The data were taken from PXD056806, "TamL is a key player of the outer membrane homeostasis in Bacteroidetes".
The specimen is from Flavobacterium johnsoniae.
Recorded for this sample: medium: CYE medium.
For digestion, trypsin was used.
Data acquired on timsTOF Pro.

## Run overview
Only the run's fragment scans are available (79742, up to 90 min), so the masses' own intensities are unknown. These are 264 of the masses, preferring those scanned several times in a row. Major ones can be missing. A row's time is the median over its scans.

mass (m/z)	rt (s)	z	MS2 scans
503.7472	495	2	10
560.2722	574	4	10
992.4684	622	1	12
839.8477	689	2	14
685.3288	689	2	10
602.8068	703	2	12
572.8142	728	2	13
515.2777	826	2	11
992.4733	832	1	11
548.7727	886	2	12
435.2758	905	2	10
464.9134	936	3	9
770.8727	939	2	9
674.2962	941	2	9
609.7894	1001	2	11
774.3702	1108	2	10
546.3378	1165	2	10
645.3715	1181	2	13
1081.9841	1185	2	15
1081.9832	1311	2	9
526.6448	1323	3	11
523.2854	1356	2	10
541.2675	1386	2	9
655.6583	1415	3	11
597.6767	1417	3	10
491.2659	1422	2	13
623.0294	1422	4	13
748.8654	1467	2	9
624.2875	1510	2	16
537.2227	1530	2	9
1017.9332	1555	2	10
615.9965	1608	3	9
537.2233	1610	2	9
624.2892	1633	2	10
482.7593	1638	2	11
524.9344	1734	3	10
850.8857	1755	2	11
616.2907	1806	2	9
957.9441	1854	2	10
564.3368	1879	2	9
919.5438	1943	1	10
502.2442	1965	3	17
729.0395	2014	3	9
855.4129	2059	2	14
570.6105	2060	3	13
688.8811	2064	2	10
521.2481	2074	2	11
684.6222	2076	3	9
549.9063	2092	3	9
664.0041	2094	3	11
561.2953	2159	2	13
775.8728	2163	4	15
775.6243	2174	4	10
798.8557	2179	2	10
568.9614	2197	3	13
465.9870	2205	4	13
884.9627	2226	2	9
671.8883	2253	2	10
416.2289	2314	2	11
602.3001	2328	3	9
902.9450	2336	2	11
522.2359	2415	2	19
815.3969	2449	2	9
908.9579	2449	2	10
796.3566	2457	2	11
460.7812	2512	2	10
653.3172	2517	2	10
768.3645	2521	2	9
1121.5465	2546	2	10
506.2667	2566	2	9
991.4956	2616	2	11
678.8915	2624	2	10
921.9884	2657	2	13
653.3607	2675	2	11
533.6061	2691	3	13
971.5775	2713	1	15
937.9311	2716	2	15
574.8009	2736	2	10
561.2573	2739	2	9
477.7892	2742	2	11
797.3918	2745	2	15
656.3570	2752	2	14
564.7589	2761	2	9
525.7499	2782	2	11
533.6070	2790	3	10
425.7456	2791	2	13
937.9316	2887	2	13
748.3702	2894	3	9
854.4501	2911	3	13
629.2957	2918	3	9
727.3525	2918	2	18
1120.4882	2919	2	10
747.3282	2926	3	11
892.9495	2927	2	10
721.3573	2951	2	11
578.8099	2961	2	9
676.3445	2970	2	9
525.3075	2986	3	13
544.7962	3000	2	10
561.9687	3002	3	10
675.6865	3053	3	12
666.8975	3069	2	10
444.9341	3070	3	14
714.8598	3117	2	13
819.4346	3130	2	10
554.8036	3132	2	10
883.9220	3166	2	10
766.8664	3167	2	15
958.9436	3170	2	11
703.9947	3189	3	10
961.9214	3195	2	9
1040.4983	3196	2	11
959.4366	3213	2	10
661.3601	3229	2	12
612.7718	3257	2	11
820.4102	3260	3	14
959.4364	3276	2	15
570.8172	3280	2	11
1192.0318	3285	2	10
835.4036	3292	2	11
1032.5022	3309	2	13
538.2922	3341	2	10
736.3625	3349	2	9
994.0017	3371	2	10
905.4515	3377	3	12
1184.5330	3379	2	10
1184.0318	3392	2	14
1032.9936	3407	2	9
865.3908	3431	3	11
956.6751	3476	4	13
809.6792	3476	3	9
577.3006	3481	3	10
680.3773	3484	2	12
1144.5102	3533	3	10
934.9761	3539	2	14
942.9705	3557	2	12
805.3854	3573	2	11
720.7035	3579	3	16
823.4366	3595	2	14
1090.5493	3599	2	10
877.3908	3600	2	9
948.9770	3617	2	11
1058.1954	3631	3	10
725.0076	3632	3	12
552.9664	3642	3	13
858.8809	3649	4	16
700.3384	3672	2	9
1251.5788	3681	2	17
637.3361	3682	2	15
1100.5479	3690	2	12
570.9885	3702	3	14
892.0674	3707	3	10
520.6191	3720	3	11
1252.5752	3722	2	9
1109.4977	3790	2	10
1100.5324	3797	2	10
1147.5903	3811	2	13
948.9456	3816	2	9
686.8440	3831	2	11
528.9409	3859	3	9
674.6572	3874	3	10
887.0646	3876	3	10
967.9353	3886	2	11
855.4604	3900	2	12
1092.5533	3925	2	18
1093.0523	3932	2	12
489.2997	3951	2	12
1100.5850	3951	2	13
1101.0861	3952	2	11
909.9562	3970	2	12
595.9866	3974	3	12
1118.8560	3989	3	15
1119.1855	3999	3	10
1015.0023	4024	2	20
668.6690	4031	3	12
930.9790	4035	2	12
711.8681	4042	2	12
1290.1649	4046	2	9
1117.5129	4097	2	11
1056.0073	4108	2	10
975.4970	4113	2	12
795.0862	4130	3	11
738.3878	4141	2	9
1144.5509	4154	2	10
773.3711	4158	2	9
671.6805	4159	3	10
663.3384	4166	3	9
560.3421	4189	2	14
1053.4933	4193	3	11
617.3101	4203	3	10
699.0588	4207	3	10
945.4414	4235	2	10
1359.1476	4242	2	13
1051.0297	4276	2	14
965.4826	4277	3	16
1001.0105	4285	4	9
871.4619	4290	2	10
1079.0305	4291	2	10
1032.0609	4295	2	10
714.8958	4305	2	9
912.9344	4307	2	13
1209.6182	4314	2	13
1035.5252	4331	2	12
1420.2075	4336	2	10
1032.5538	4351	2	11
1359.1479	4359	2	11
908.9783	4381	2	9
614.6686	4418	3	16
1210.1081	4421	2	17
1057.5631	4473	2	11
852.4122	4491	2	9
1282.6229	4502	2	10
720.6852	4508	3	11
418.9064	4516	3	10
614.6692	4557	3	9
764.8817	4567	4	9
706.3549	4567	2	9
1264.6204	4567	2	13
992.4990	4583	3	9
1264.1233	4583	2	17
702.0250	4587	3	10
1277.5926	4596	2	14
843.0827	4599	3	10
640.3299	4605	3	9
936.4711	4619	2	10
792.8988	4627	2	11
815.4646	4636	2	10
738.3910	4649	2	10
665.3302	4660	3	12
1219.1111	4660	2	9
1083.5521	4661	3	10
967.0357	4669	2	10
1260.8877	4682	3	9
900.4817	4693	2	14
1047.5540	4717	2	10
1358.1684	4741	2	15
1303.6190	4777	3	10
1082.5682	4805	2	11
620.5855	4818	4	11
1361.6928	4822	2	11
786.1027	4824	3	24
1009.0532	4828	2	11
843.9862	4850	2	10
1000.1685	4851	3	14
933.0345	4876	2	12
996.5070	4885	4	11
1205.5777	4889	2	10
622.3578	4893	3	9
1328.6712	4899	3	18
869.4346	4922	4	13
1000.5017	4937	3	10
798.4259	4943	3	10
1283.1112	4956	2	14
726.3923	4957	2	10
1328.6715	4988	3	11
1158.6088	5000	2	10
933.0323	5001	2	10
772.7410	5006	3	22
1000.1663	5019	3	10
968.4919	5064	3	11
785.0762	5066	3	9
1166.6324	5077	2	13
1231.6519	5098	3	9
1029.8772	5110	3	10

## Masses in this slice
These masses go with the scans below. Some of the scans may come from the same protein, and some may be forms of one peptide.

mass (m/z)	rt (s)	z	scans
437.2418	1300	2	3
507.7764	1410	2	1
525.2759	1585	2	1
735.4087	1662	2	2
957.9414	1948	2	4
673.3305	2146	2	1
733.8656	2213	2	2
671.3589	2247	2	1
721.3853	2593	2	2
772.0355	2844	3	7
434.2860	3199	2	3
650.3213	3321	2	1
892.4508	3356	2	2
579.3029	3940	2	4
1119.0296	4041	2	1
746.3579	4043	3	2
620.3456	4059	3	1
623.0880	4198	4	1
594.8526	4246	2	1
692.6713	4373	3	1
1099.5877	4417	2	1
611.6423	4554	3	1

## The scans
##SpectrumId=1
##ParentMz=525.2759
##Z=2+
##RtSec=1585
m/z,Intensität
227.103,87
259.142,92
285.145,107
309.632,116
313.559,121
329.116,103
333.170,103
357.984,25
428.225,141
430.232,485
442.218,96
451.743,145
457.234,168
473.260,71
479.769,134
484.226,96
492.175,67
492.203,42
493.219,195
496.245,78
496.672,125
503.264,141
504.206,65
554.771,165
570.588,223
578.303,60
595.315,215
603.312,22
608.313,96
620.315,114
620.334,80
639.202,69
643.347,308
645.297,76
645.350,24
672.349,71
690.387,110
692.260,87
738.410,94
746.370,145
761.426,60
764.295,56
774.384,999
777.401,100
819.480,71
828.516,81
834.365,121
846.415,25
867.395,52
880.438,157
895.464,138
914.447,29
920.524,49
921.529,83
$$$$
Proposed sequence: FKMNVPEGK - 99%
Source protein: SusC-like TonB-dependent receptor (Fjoh_2711, A5FGE4)
Fragment matches: 430.232 y4, 643.347 y6, 774.384 y7, 451.743 y8^2+, 620.315 b5, 846.415 b7, 259.142 b2-NH3

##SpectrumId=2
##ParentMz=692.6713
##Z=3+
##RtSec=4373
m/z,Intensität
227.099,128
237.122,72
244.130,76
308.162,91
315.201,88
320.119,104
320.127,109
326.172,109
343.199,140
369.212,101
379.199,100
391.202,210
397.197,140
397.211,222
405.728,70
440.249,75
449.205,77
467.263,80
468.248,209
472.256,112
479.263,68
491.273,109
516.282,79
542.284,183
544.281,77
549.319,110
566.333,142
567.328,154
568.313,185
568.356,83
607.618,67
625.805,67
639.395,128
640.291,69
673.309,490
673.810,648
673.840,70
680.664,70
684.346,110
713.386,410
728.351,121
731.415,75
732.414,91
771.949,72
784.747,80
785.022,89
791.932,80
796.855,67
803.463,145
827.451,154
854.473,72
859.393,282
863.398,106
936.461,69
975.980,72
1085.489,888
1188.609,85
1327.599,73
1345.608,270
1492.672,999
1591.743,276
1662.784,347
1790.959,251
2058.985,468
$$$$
Proposed sequence: QLTAAVFPYPEMADHMVR - 99%
Source protein: Hypothetical lipoprotein (Fjoh_2036, A5FIA1)
Fragment matches: 542.284 y4, 728.351 y6, 859.393 y7, 1085.489 y9, 1345.608 y11, 673.309 y11^2+, 1492.672 y12, 1591.743 y13, 1662.784 y14, 343.199 b3, 731.415 b7, 640.291 y5-NH3, 1327.599 y11-H2O, 326.172 b3-NH3, 397.211 b4-NH3, 467.263 b5-H2O, 468.248 b5-NH3, 566.333 b6-H2O, 315.201 a3, 244.130 int. TAA, 673.810 y11^2+ iso1

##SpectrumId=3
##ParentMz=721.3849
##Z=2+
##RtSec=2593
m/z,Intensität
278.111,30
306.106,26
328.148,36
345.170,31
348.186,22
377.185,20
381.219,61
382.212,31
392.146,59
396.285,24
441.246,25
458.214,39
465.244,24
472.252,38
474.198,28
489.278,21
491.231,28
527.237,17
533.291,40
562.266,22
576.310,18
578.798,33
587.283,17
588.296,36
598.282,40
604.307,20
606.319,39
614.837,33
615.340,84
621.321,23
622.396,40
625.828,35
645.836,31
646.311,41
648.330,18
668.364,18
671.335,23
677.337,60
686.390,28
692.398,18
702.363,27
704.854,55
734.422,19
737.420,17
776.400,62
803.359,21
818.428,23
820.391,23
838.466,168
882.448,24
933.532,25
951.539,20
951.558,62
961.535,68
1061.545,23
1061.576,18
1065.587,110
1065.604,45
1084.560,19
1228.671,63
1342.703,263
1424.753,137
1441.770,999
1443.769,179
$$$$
Proposed sequence: VNYNITDKIYAK - 99%
Source protein: SusC-like TonB-dependent receptor (Fjoh_2711, A5FGE4)
Fragment matches: 381.219 y3, 622.396 y5, 737.420 y6, 838.466 y7, 951.558 y8, 1065.587 y9, 533.291 y9^2+, 1228.671 y10, 614.837 y10^2+, 1342.703 y11, 377.185 b3, 491.231 b4, 604.307 b5, 820.391 b7, 1061.576 b9, 648.330 b11^2+, 933.532 y8-H2O, 606.319 y10-NH3^2+, 474.198 b4-NH3, 587.283 b5-NH3, 803.359 b7-NH3, 1441.770 precursor

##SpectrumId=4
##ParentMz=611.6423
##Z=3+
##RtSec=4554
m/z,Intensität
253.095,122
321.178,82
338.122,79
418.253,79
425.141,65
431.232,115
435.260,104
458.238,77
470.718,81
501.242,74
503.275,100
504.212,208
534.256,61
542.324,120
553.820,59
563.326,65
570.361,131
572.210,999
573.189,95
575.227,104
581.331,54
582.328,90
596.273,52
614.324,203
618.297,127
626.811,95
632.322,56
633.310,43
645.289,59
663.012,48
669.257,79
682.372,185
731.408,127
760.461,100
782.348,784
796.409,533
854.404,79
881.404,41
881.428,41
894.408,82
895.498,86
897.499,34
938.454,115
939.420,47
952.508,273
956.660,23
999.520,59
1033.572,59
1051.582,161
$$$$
Proposed sequence: unidentified

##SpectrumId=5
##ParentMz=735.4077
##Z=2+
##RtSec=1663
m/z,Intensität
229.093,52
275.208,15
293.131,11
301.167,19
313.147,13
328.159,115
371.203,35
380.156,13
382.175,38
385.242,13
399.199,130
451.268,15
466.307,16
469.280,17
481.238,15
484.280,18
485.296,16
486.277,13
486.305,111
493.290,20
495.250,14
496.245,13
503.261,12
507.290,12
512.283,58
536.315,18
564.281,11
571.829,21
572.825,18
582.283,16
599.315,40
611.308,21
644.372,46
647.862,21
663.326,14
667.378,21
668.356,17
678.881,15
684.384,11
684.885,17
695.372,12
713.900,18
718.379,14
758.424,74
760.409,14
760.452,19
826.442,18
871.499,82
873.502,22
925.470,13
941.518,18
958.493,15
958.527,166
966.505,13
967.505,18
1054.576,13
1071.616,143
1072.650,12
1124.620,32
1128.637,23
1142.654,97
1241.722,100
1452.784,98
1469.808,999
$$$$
Proposed sequence: NNVALSLNSAPNKK - 99%
Source protein: SusC-like TonB-dependent receptor (Fjoh_2711, A5FGE4)
Fragment matches: 275.208 y2, 486.305 y4, 644.372 y6, 871.499 y8, 958.527 y9, 1071.616 y10, 536.315 y10^2+, 1142.654 y11, 571.829 y11^2+, 1241.722 y12, 229.093 b2, 328.159 b3, 399.199 b4, 512.283 b5, 599.315 b6, 826.442 b8, 469.280 y4-NH3, 382.175 b4-NH3, 582.283 b6-NH3, 695.372 b7-NH3, 966.505 b10-H2O, 371.203 a4, 1469.808 precursor, 385.242 int. ALSL

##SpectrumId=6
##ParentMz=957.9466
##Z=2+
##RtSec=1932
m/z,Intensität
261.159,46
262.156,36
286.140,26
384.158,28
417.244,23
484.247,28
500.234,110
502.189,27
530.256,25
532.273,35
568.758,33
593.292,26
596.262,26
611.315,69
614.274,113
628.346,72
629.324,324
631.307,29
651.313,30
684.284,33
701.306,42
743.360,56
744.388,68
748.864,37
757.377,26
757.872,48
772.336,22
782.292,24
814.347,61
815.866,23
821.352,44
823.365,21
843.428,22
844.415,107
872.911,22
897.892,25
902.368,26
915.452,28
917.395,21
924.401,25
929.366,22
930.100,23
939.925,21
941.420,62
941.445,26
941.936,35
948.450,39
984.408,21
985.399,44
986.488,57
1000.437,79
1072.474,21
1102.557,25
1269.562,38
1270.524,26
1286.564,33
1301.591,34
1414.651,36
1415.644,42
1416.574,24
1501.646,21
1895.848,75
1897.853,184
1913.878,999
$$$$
Proposed sequence: unknown
Seems to contain ions of: DGLDVNSNNAATNPNGVNK [z=2] - 286.140 b3, 417.244 y4, 500.234 b5, 614.274 b6, 628.346 y6, 701.306 b7, 843.428 y8, 1000.437 b10, 1286.564 b13

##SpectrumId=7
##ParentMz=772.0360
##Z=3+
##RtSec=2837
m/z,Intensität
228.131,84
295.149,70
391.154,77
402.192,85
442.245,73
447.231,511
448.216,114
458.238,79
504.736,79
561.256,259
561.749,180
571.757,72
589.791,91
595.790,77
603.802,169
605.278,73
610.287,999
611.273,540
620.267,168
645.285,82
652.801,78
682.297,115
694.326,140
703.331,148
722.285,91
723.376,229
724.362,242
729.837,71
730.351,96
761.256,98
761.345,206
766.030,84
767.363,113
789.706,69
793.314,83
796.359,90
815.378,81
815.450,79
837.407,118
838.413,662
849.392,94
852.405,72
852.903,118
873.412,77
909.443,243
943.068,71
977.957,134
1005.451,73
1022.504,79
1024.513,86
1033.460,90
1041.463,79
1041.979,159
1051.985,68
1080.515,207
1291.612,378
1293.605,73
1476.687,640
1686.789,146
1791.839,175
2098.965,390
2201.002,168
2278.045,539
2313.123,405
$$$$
Proposed sequence: no peptide assigned
Seems to contain ions of: LTGSYYHNANLGNANIYSANR [z=3] - 447.231 y4, 723.376 y6, 1022.504 y9, 1291.612 b12, 1476.687 b14, 2098.965 y19

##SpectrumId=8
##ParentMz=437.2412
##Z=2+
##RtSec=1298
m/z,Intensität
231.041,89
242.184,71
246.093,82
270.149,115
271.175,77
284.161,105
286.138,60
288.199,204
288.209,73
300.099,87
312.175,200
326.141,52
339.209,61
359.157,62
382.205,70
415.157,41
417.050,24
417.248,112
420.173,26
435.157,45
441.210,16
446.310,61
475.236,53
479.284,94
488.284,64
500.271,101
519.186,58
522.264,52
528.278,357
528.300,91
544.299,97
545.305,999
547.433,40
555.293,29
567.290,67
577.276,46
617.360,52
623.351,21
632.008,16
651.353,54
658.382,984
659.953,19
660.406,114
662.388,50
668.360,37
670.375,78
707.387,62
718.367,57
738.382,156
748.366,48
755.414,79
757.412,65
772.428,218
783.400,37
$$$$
Proposed sequence: TNLQELR - 99%
Source protein: SusC-like TonB-dependent receptor (Fjoh_2711, A5FGE4)
Fragment matches: 288.199 y2, 417.248 y3, 545.305 y4, 658.382 y5, 772.428 y6, 271.175 y2-NH3, 528.278 y4-NH3, 755.414 y6-NH3

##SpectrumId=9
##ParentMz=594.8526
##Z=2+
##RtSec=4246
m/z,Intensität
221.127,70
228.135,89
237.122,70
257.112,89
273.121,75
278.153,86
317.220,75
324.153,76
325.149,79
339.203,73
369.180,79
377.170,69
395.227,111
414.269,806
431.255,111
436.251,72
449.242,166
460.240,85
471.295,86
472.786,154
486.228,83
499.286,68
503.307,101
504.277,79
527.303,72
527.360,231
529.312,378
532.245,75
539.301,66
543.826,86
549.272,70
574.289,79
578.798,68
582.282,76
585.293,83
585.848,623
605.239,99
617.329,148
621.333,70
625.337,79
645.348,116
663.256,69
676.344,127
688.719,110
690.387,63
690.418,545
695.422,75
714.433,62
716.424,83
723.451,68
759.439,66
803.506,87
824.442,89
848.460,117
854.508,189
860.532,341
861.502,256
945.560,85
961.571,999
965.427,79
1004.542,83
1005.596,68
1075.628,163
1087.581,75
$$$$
Proposed sequence: INTGIYIPGLK - 99%
Source protein: Hypothetical lipoprotein (Fjoh_2036, A5FIA1)
Fragment matches: 317.220 y3, 414.269 y4, 527.360 y5, 690.418 y6, 803.506 y7, 860.532 y8, 961.571 y9, 1075.628 y10, 228.135 b2, 499.286 b5, 529.312 y10-H2O^2+, 369.180 b4-NH3, 471.295 a5, 585.848 precursor-H2O^2+, 273.121 int. NTG

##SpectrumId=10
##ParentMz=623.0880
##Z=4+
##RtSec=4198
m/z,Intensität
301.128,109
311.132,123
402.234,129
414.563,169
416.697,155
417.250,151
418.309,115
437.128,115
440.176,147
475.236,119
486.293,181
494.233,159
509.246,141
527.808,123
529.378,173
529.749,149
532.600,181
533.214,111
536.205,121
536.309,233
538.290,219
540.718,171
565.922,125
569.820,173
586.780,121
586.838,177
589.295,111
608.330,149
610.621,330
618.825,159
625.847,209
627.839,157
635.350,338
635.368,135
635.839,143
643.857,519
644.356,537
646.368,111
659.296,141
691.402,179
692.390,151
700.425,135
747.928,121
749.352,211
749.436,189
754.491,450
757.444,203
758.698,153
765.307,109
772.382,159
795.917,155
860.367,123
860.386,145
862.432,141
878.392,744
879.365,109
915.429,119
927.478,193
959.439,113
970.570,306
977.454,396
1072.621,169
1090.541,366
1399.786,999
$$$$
Proposed sequence: YKDGGIDEVLINTTTDPQLLKR - 90%
Source protein: Hypothetical lipoprotein (Fjoh_2036, A5FIA1)
Fragment matches: 529.378 y4, 754.491 y6, 970.570 y8, 536.309 y9^2+, 586.838 y10^2+, 643.857 y11^2+, 1399.786 y12, 749.352 b7, 878.392 b8, 977.454 b9, 1090.541 b10, 527.808 y9-NH3^2+, 635.350 y11-NH3^2+, 691.402 y12-H2O^2+, 747.928 y13-H2O^2+, 860.386 b8-H2O, 959.439 b9-H2O, 618.825 precursor-NH3^4+, 644.356 y11^2+ iso1

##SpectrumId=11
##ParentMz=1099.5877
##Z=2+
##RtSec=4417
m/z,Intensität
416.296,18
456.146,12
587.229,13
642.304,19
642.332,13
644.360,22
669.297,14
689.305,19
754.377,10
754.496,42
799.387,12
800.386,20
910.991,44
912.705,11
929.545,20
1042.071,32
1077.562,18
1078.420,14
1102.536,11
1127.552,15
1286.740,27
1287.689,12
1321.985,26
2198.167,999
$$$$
Relative to scan 10, this peptide measures about 291.16 Da lighter. The peaks in common include scan 10's y6. Shifted by that mass: scan 10's b8 to 587.229 (b6 here), b10 to 799.387 (b8 here).
Proposed sequence: DGGIDEVLINTTTDPQLLKR - 90%
Source protein: Hypothetical lipoprotein (Fjoh_2036, A5FIA1)
Fragment matches: 416.296 y3, 754.496 y6, 1042.071 y19^2+, 587.229 b6, 799.387 b8, 1127.552 b11, 2198.167 precursor

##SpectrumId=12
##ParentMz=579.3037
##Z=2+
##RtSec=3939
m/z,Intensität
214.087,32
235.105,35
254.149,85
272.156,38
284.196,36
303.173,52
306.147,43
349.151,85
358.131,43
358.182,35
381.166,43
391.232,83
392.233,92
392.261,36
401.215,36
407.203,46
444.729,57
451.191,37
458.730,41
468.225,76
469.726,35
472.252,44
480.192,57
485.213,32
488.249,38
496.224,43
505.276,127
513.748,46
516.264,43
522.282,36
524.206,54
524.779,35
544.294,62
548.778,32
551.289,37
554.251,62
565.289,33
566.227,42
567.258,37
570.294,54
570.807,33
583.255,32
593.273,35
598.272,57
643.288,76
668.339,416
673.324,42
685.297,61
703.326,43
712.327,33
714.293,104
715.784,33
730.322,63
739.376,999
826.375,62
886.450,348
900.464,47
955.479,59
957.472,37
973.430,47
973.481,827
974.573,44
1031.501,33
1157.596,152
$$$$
Proposed sequence: AISFAYNFPK - 99%
Source protein: SusC-like TonB-dependent receptor (Fjoh_2711, A5FGE4)
Fragment matches: 391.232 y3, 505.276 y4, 668.339 y5, 739.376 y6, 886.450 y7, 973.481 y8, 272.156 b3, 488.249 y4-NH3, 955.479 y8-H2O, 254.149 b3-H2O, 401.215 b4-H2O, 472.252 b5-H2O, 570.294 precursor-H2O^2+, 1157.596 precursor, 349.151 int. AYN

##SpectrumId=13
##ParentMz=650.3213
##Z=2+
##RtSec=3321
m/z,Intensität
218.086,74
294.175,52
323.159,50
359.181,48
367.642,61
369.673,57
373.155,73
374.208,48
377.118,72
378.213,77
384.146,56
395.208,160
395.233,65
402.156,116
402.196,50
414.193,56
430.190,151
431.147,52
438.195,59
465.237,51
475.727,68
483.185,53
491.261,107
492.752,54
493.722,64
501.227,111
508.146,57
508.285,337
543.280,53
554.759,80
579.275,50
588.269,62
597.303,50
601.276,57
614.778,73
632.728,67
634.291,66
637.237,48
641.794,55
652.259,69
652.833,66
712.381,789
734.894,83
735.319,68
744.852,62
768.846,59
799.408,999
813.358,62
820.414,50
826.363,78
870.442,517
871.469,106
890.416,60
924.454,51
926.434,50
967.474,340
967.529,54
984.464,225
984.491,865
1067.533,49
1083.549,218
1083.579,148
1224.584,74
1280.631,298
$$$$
Proposed sequence: SEVNASGFLGYR - 99%
Source protein: SusC-like TonB-dependent receptor (Fjoh_2711, A5FGE4)
Fragment matches: 395.208 y3, 508.285 y4, 712.381 y6, 799.408 y7, 870.442 y8, 984.491 y9, 492.752 y9^2+, 1083.549 y10, 430.190 b4, 501.227 b5, 588.269 b6, 491.261 y4-NH3, 967.474 y9-NH3, 402.196 a4, 641.794 precursor-NH3^2+

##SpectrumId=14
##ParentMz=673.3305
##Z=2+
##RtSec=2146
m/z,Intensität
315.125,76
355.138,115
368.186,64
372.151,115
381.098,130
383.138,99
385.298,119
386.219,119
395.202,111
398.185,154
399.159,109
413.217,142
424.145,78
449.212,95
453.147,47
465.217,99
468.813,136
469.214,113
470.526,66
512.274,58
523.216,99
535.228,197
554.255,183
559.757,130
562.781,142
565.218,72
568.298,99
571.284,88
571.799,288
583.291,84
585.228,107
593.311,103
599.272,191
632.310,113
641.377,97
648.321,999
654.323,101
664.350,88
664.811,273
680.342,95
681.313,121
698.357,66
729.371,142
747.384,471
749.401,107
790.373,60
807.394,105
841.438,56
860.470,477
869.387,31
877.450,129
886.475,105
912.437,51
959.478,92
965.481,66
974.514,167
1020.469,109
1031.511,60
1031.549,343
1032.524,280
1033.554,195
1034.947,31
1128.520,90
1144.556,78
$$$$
Proposed sequence: DAQGNIVLDTN[Deamidated]GK - 90%
Source protein: SusC-like TonB-dependent receptor (Fjoh_2711, A5FGE4)
Fragment matches: 535.228 y5, 648.321 y6, 747.384 y7, 860.470 y8, 974.514 y9, 1031.549 y10, 315.125 b3, 372.151 b4, 599.272 b6, 698.357 b7, 729.371 y7-H2O, 571.799 y11-NH3^2+, 680.342 b7-H2O, 681.313 b7-NH3, 571.284 a6, 664.811 precursor-NH3^2+, 413.217 int. QGNI

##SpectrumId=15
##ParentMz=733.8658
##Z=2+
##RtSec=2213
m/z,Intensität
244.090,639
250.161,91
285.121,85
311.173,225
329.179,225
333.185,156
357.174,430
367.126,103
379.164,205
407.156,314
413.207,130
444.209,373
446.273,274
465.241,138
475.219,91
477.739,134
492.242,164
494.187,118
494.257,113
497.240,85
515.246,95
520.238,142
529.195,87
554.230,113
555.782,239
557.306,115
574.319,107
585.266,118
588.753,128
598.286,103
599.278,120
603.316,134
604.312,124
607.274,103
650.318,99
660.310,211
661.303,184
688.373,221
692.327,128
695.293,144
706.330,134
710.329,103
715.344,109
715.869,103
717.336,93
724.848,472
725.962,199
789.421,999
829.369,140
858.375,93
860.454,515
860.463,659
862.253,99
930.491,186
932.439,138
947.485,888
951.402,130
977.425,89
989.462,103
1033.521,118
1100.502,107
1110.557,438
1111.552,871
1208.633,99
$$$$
Proposed sequence: GGEIYSATNQLGTR - 99%
Source protein: SusC-like TonB-dependent receptor (Fjoh_2711, A5FGE4)
Fragment matches: 333.185 y3, 446.273 y4, 574.319 y5, 688.373 y6, 789.421 y7, 860.463 y8, 947.485 y9, 1110.557 y10, 555.782 y10^2+, 244.090 b3, 357.174 b4, 520.238 b5, 607.274 b6, 557.306 y5-NH3, 465.241 y9-H2O^2+, 603.316 y11-H2O^2+, 660.310 b7-H2O, 329.179 a4, 492.242 a5, 724.848 precursor-H2O^2+

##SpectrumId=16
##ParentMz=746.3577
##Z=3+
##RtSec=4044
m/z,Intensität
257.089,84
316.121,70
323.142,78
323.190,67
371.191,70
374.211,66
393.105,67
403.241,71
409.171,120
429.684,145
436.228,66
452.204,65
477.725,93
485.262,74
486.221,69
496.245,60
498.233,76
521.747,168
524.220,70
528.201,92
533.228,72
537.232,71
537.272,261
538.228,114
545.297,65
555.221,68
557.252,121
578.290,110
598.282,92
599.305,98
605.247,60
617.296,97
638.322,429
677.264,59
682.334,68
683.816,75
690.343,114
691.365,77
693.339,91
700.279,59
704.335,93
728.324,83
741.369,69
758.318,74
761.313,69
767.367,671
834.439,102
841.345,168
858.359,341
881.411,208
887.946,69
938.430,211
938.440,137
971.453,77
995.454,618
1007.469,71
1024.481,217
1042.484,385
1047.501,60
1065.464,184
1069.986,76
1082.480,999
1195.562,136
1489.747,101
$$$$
Proposed sequence: TGYSFSNTLAISGGNETTNFR - 99%
Source protein: SusC-like TonB-dependent receptor (Fjoh_2711, A5FGE4)
Fragment matches: 436.228 y3, 537.272 y4, 638.322 y5, 767.367 y6, 881.411 y7, 938.430 y8, 995.454 y9, 498.233 y9^2+, 1082.480 y10, 1195.562 y11, 598.282 y11^2+, 690.343 y13^2+, 409.171 b4, 858.359 b8, 971.453 b9, 1042.484 b10, 1065.464 y10-NH3, 533.228 y10-NH3^2+, 538.228 b5-H2O, 841.345 b8-NH3, 1024.481 b10-H2O

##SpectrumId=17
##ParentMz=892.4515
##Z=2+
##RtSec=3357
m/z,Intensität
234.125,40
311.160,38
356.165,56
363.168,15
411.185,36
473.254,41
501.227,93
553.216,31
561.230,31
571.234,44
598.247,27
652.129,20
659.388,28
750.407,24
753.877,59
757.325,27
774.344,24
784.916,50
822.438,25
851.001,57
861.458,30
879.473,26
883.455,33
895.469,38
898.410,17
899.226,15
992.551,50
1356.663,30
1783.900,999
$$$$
Compared with scan 13, this peptide measures about 484.26 Da heavier. The peaks in common include scan 13's b5. Moved by the same mass: that scan's y3 to 879.473 (y8 here), y4 to 992.551 (y9 here).
Proposed sequence: SEVNASGFLGYRGDIAK - 90%
Source protein: SusC-like TonB-dependent receptor (Fjoh_2711, A5FGE4)
Fragment matches: 659.388 y6, 822.438 y7, 879.473 y8, 992.551 y9, 501.227 b5, 861.458 y8-H2O, 571.234 b6-NH3, 774.344 b8-H2O, 883.455 precursor-H2O^2+, 1783.900 precursor

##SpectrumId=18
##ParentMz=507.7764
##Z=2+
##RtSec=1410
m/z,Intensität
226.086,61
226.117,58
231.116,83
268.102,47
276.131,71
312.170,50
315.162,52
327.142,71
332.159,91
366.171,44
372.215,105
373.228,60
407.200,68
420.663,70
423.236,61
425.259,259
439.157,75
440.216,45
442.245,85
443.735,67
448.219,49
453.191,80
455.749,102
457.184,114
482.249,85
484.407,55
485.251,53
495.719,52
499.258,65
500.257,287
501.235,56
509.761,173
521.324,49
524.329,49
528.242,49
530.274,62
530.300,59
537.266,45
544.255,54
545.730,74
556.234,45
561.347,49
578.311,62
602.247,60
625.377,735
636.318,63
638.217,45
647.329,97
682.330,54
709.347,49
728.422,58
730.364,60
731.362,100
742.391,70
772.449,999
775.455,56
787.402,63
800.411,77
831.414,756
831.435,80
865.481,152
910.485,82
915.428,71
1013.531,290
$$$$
Proposed sequence: NQFTVIHR - 99%
Source protein: Cytochrome b561 (SAMN05444388_12512, A0A1M5W963)
Fragment matches: 425.259 y3, 524.329 y4, 625.377 y5, 772.449 y6, 442.245 y7-NH3^2+, 226.086 b2-NH3, 499.258 precursor-NH3^2+

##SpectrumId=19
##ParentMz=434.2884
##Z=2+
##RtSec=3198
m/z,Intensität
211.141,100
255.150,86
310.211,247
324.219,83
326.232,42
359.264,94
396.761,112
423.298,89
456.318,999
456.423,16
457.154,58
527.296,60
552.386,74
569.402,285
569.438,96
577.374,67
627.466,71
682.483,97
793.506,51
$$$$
Proposed sequence: GQIIPIVK - 99%
Source protein: Cytochrome b561 (SAMN05444388_12512, A0A1M5W963)
Fragment matches: 359.264 y3, 456.318 y4, 569.402 y5, 682.483 y6, 552.386 y5-NH3, 793.506 y7-NH3, 310.211 int. PIV, 423.298 int. IPIV

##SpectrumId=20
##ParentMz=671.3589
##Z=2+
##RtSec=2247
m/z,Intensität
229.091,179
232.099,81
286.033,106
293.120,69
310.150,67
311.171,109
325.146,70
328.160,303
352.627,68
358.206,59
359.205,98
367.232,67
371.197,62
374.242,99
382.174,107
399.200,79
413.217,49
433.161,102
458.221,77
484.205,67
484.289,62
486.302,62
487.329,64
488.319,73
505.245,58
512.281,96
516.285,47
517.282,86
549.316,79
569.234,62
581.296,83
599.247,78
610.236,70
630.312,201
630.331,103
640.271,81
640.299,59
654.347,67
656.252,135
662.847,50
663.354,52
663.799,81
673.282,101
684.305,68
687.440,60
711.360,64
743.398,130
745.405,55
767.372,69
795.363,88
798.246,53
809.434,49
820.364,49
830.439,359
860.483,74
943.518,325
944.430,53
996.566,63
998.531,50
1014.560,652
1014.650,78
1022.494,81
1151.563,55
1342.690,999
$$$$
Against scan 5, this peptide measures about 128.10 Da lighter. Recurring here: scan 5's b2, b3, b4 and b5. Moved by the same mass: that scan's y4 to 358.206 (y3 here), y6 to 516.285 (y5 here), y8 to 743.398 (y7 here), y9 to 830.439 (y8 here), y10 to 943.518 (y9 here).
Proposed sequence: NNVALSLNSAPNK - 99%
Source protein: SusC-like TonB-dependent receptor (Fjoh_2711, A5FGE4)
Fragment matches: 358.206 y3, 516.285 y5, 630.312 y6, 743.398 y7, 830.439 y8, 943.518 y9, 1014.560 y10, 229.091 b2, 328.160 b3, 399.200 b4, 512.281 b5, 996.566 y10-H2O, 310.150 b3-H2O, 382.174 b4-NH3, 581.296 b6-H2O, 484.289 a5, 662.847 precursor-NH3^2+, 663.354 precursor-NH3^2+ iso1

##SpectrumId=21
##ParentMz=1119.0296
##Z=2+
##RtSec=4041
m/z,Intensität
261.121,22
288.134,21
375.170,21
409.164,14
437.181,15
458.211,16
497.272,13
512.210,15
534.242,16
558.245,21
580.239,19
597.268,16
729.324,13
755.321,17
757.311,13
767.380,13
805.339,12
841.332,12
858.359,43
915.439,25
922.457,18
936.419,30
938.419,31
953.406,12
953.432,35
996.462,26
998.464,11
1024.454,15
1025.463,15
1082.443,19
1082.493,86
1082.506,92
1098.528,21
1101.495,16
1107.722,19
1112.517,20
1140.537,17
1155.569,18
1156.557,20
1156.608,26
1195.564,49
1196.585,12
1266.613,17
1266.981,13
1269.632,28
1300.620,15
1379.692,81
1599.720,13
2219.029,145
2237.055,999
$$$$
The same neutral mass as scan 16, in a different charge state and at about the same time. Shared peaks include scan 16's b4, b8, y6, y8, y10 and y11.
Proposed sequence: TGYSFSNTLAISGGNETTNFR - 90%
Source protein: SusC-like TonB-dependent receptor (Fjoh_2711, A5FGE4)
Fragment matches: 767.380 y6, 938.419 y8, 1082.493 y10, 1195.564 y11, 1266.613 y12, 1379.692 y13, 409.164 b4, 757.311 b7, 858.359 b8, 1155.569 b11, 1599.720 b16, 841.332 b8-NH3, 953.432 b9-H2O, 1024.454 b10-H2O, 1025.463 b10-NH3

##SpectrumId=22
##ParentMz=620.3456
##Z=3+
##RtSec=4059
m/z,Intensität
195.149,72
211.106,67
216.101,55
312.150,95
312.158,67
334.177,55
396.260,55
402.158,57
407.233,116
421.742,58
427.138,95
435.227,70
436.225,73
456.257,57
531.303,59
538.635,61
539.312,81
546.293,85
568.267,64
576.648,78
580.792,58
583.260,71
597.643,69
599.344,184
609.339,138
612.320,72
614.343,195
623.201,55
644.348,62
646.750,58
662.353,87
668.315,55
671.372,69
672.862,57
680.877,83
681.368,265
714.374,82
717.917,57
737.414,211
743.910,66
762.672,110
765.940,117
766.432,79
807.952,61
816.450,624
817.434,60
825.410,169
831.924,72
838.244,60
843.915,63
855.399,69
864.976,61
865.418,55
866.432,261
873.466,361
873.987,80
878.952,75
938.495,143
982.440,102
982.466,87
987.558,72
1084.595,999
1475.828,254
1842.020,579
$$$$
Proposed sequence: INTGIYIPGLKNDAELK - 99%
Source protein: Hypothetical lipoprotein (Fjoh_2036, A5FIA1)
Fragment matches: 817.434 y7, 987.558 y9, 1084.595 y10, 599.344 y11^2+, 680.877 y12^2+, 737.414 y13^2+, 765.940 y14^2+, 816.450 y15^2+, 873.466 y16^2+, 662.353 b6, 807.952 y15-NH3^2+, 864.976 y16-NH3^2+, 211.106 b2-NH3, 312.158 b3-NH3, 644.348 b6-H2O, 614.343 precursor-H2O^3+, 334.177 int. GIY, 396.260 int. PGLK

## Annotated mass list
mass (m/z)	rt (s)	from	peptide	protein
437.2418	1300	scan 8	TNLQELR	SusC-like TonB-dependent receptor (A5FGE4)
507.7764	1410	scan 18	NQFTVIHR	Cytochrome b561 (A0A1M5W963)
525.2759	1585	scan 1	FKMNVPEGK	SusC-like TonB-dependent receptor (A5FGE4)
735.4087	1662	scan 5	NNVALSLNSAPNKK	SusC-like TonB-dependent receptor (A5FGE4)
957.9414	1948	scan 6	unknown	-
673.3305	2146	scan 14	DAQGNIVLDTN[Deamidated]GK	SusC-like TonB-dependent receptor (A5FGE4)
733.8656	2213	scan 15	GGEIYSATNQLGTR	SusC-like TonB-dependent receptor (A5FGE4)
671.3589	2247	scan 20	NNVALSLNSAPNK	SusC-like TonB-dependent receptor (A5FGE4)
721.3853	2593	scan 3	VNYNITDKIYAK	SusC-like TonB-dependent receptor (A5FGE4)
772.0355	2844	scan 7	unknown	-
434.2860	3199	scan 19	GQIIPIVK	Cytochrome b561 (A0A1M5W963)
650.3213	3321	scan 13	SEVNASGFLGYR	SusC-like TonB-dependent receptor (A5FGE4)
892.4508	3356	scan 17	SEVNASGFLGYRGDIAK	SusC-like TonB-dependent receptor (A5FGE4)
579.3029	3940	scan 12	AISFAYNFPK	SusC-like TonB-dependent receptor (A5FGE4)
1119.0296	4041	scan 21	TGYSFSNTLAISGGNETTNFR	SusC-like TonB-dependent receptor (A5FGE4)
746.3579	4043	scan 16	TGYSFSNTLAISGGNETTNFR	SusC-like TonB-dependent receptor (A5FGE4)
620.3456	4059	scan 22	INTGIYIPGLKNDAELK	Hypothetical lipoprotein (A5FIA1)
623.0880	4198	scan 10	YKDGGIDEVLINTTTDPQLLKR	Hypothetical lipoprotein (A5FIA1)
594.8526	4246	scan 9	INTGIYIPGLK	Hypothetical lipoprotein (A5FIA1)
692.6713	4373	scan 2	QLTAAVFPYPEMADHMVR	Hypothetical lipoprotein (A5FIA1)
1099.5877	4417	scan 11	DGGIDEVLINTTTDPQLLKR	Hypothetical lipoprotein (A5FIA1)
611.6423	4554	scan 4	unknown	-

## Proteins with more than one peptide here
- Scans 1, 3, 5, 8, 12, 13, 14, 15, 16, 17, 20 and 21: 11 peptides of SusC-like TonB-dependent receptor (Fjoh_2711, A5FGE4). These scans cover residues 61-69, 293-299, 339-359, 379-392, 480-491, 527-543, 837-849, 889-902 and 960-969 of its 1032 residues.
- Scans 2, 9, 10, 11 and 22: 5 peptides of Hypothetical lipoprotein (Fjoh_2036, A5FIA1). These scans cover residues 52-73, 244-261 and 306-322 of its 360 residues.
- Scans 18 and 19: 2 peptides of Cytochrome b561 (SAMN05444388_12512, A0A1M5W963). These scans cover residues 7-14 and 61-68 of its 191 residues.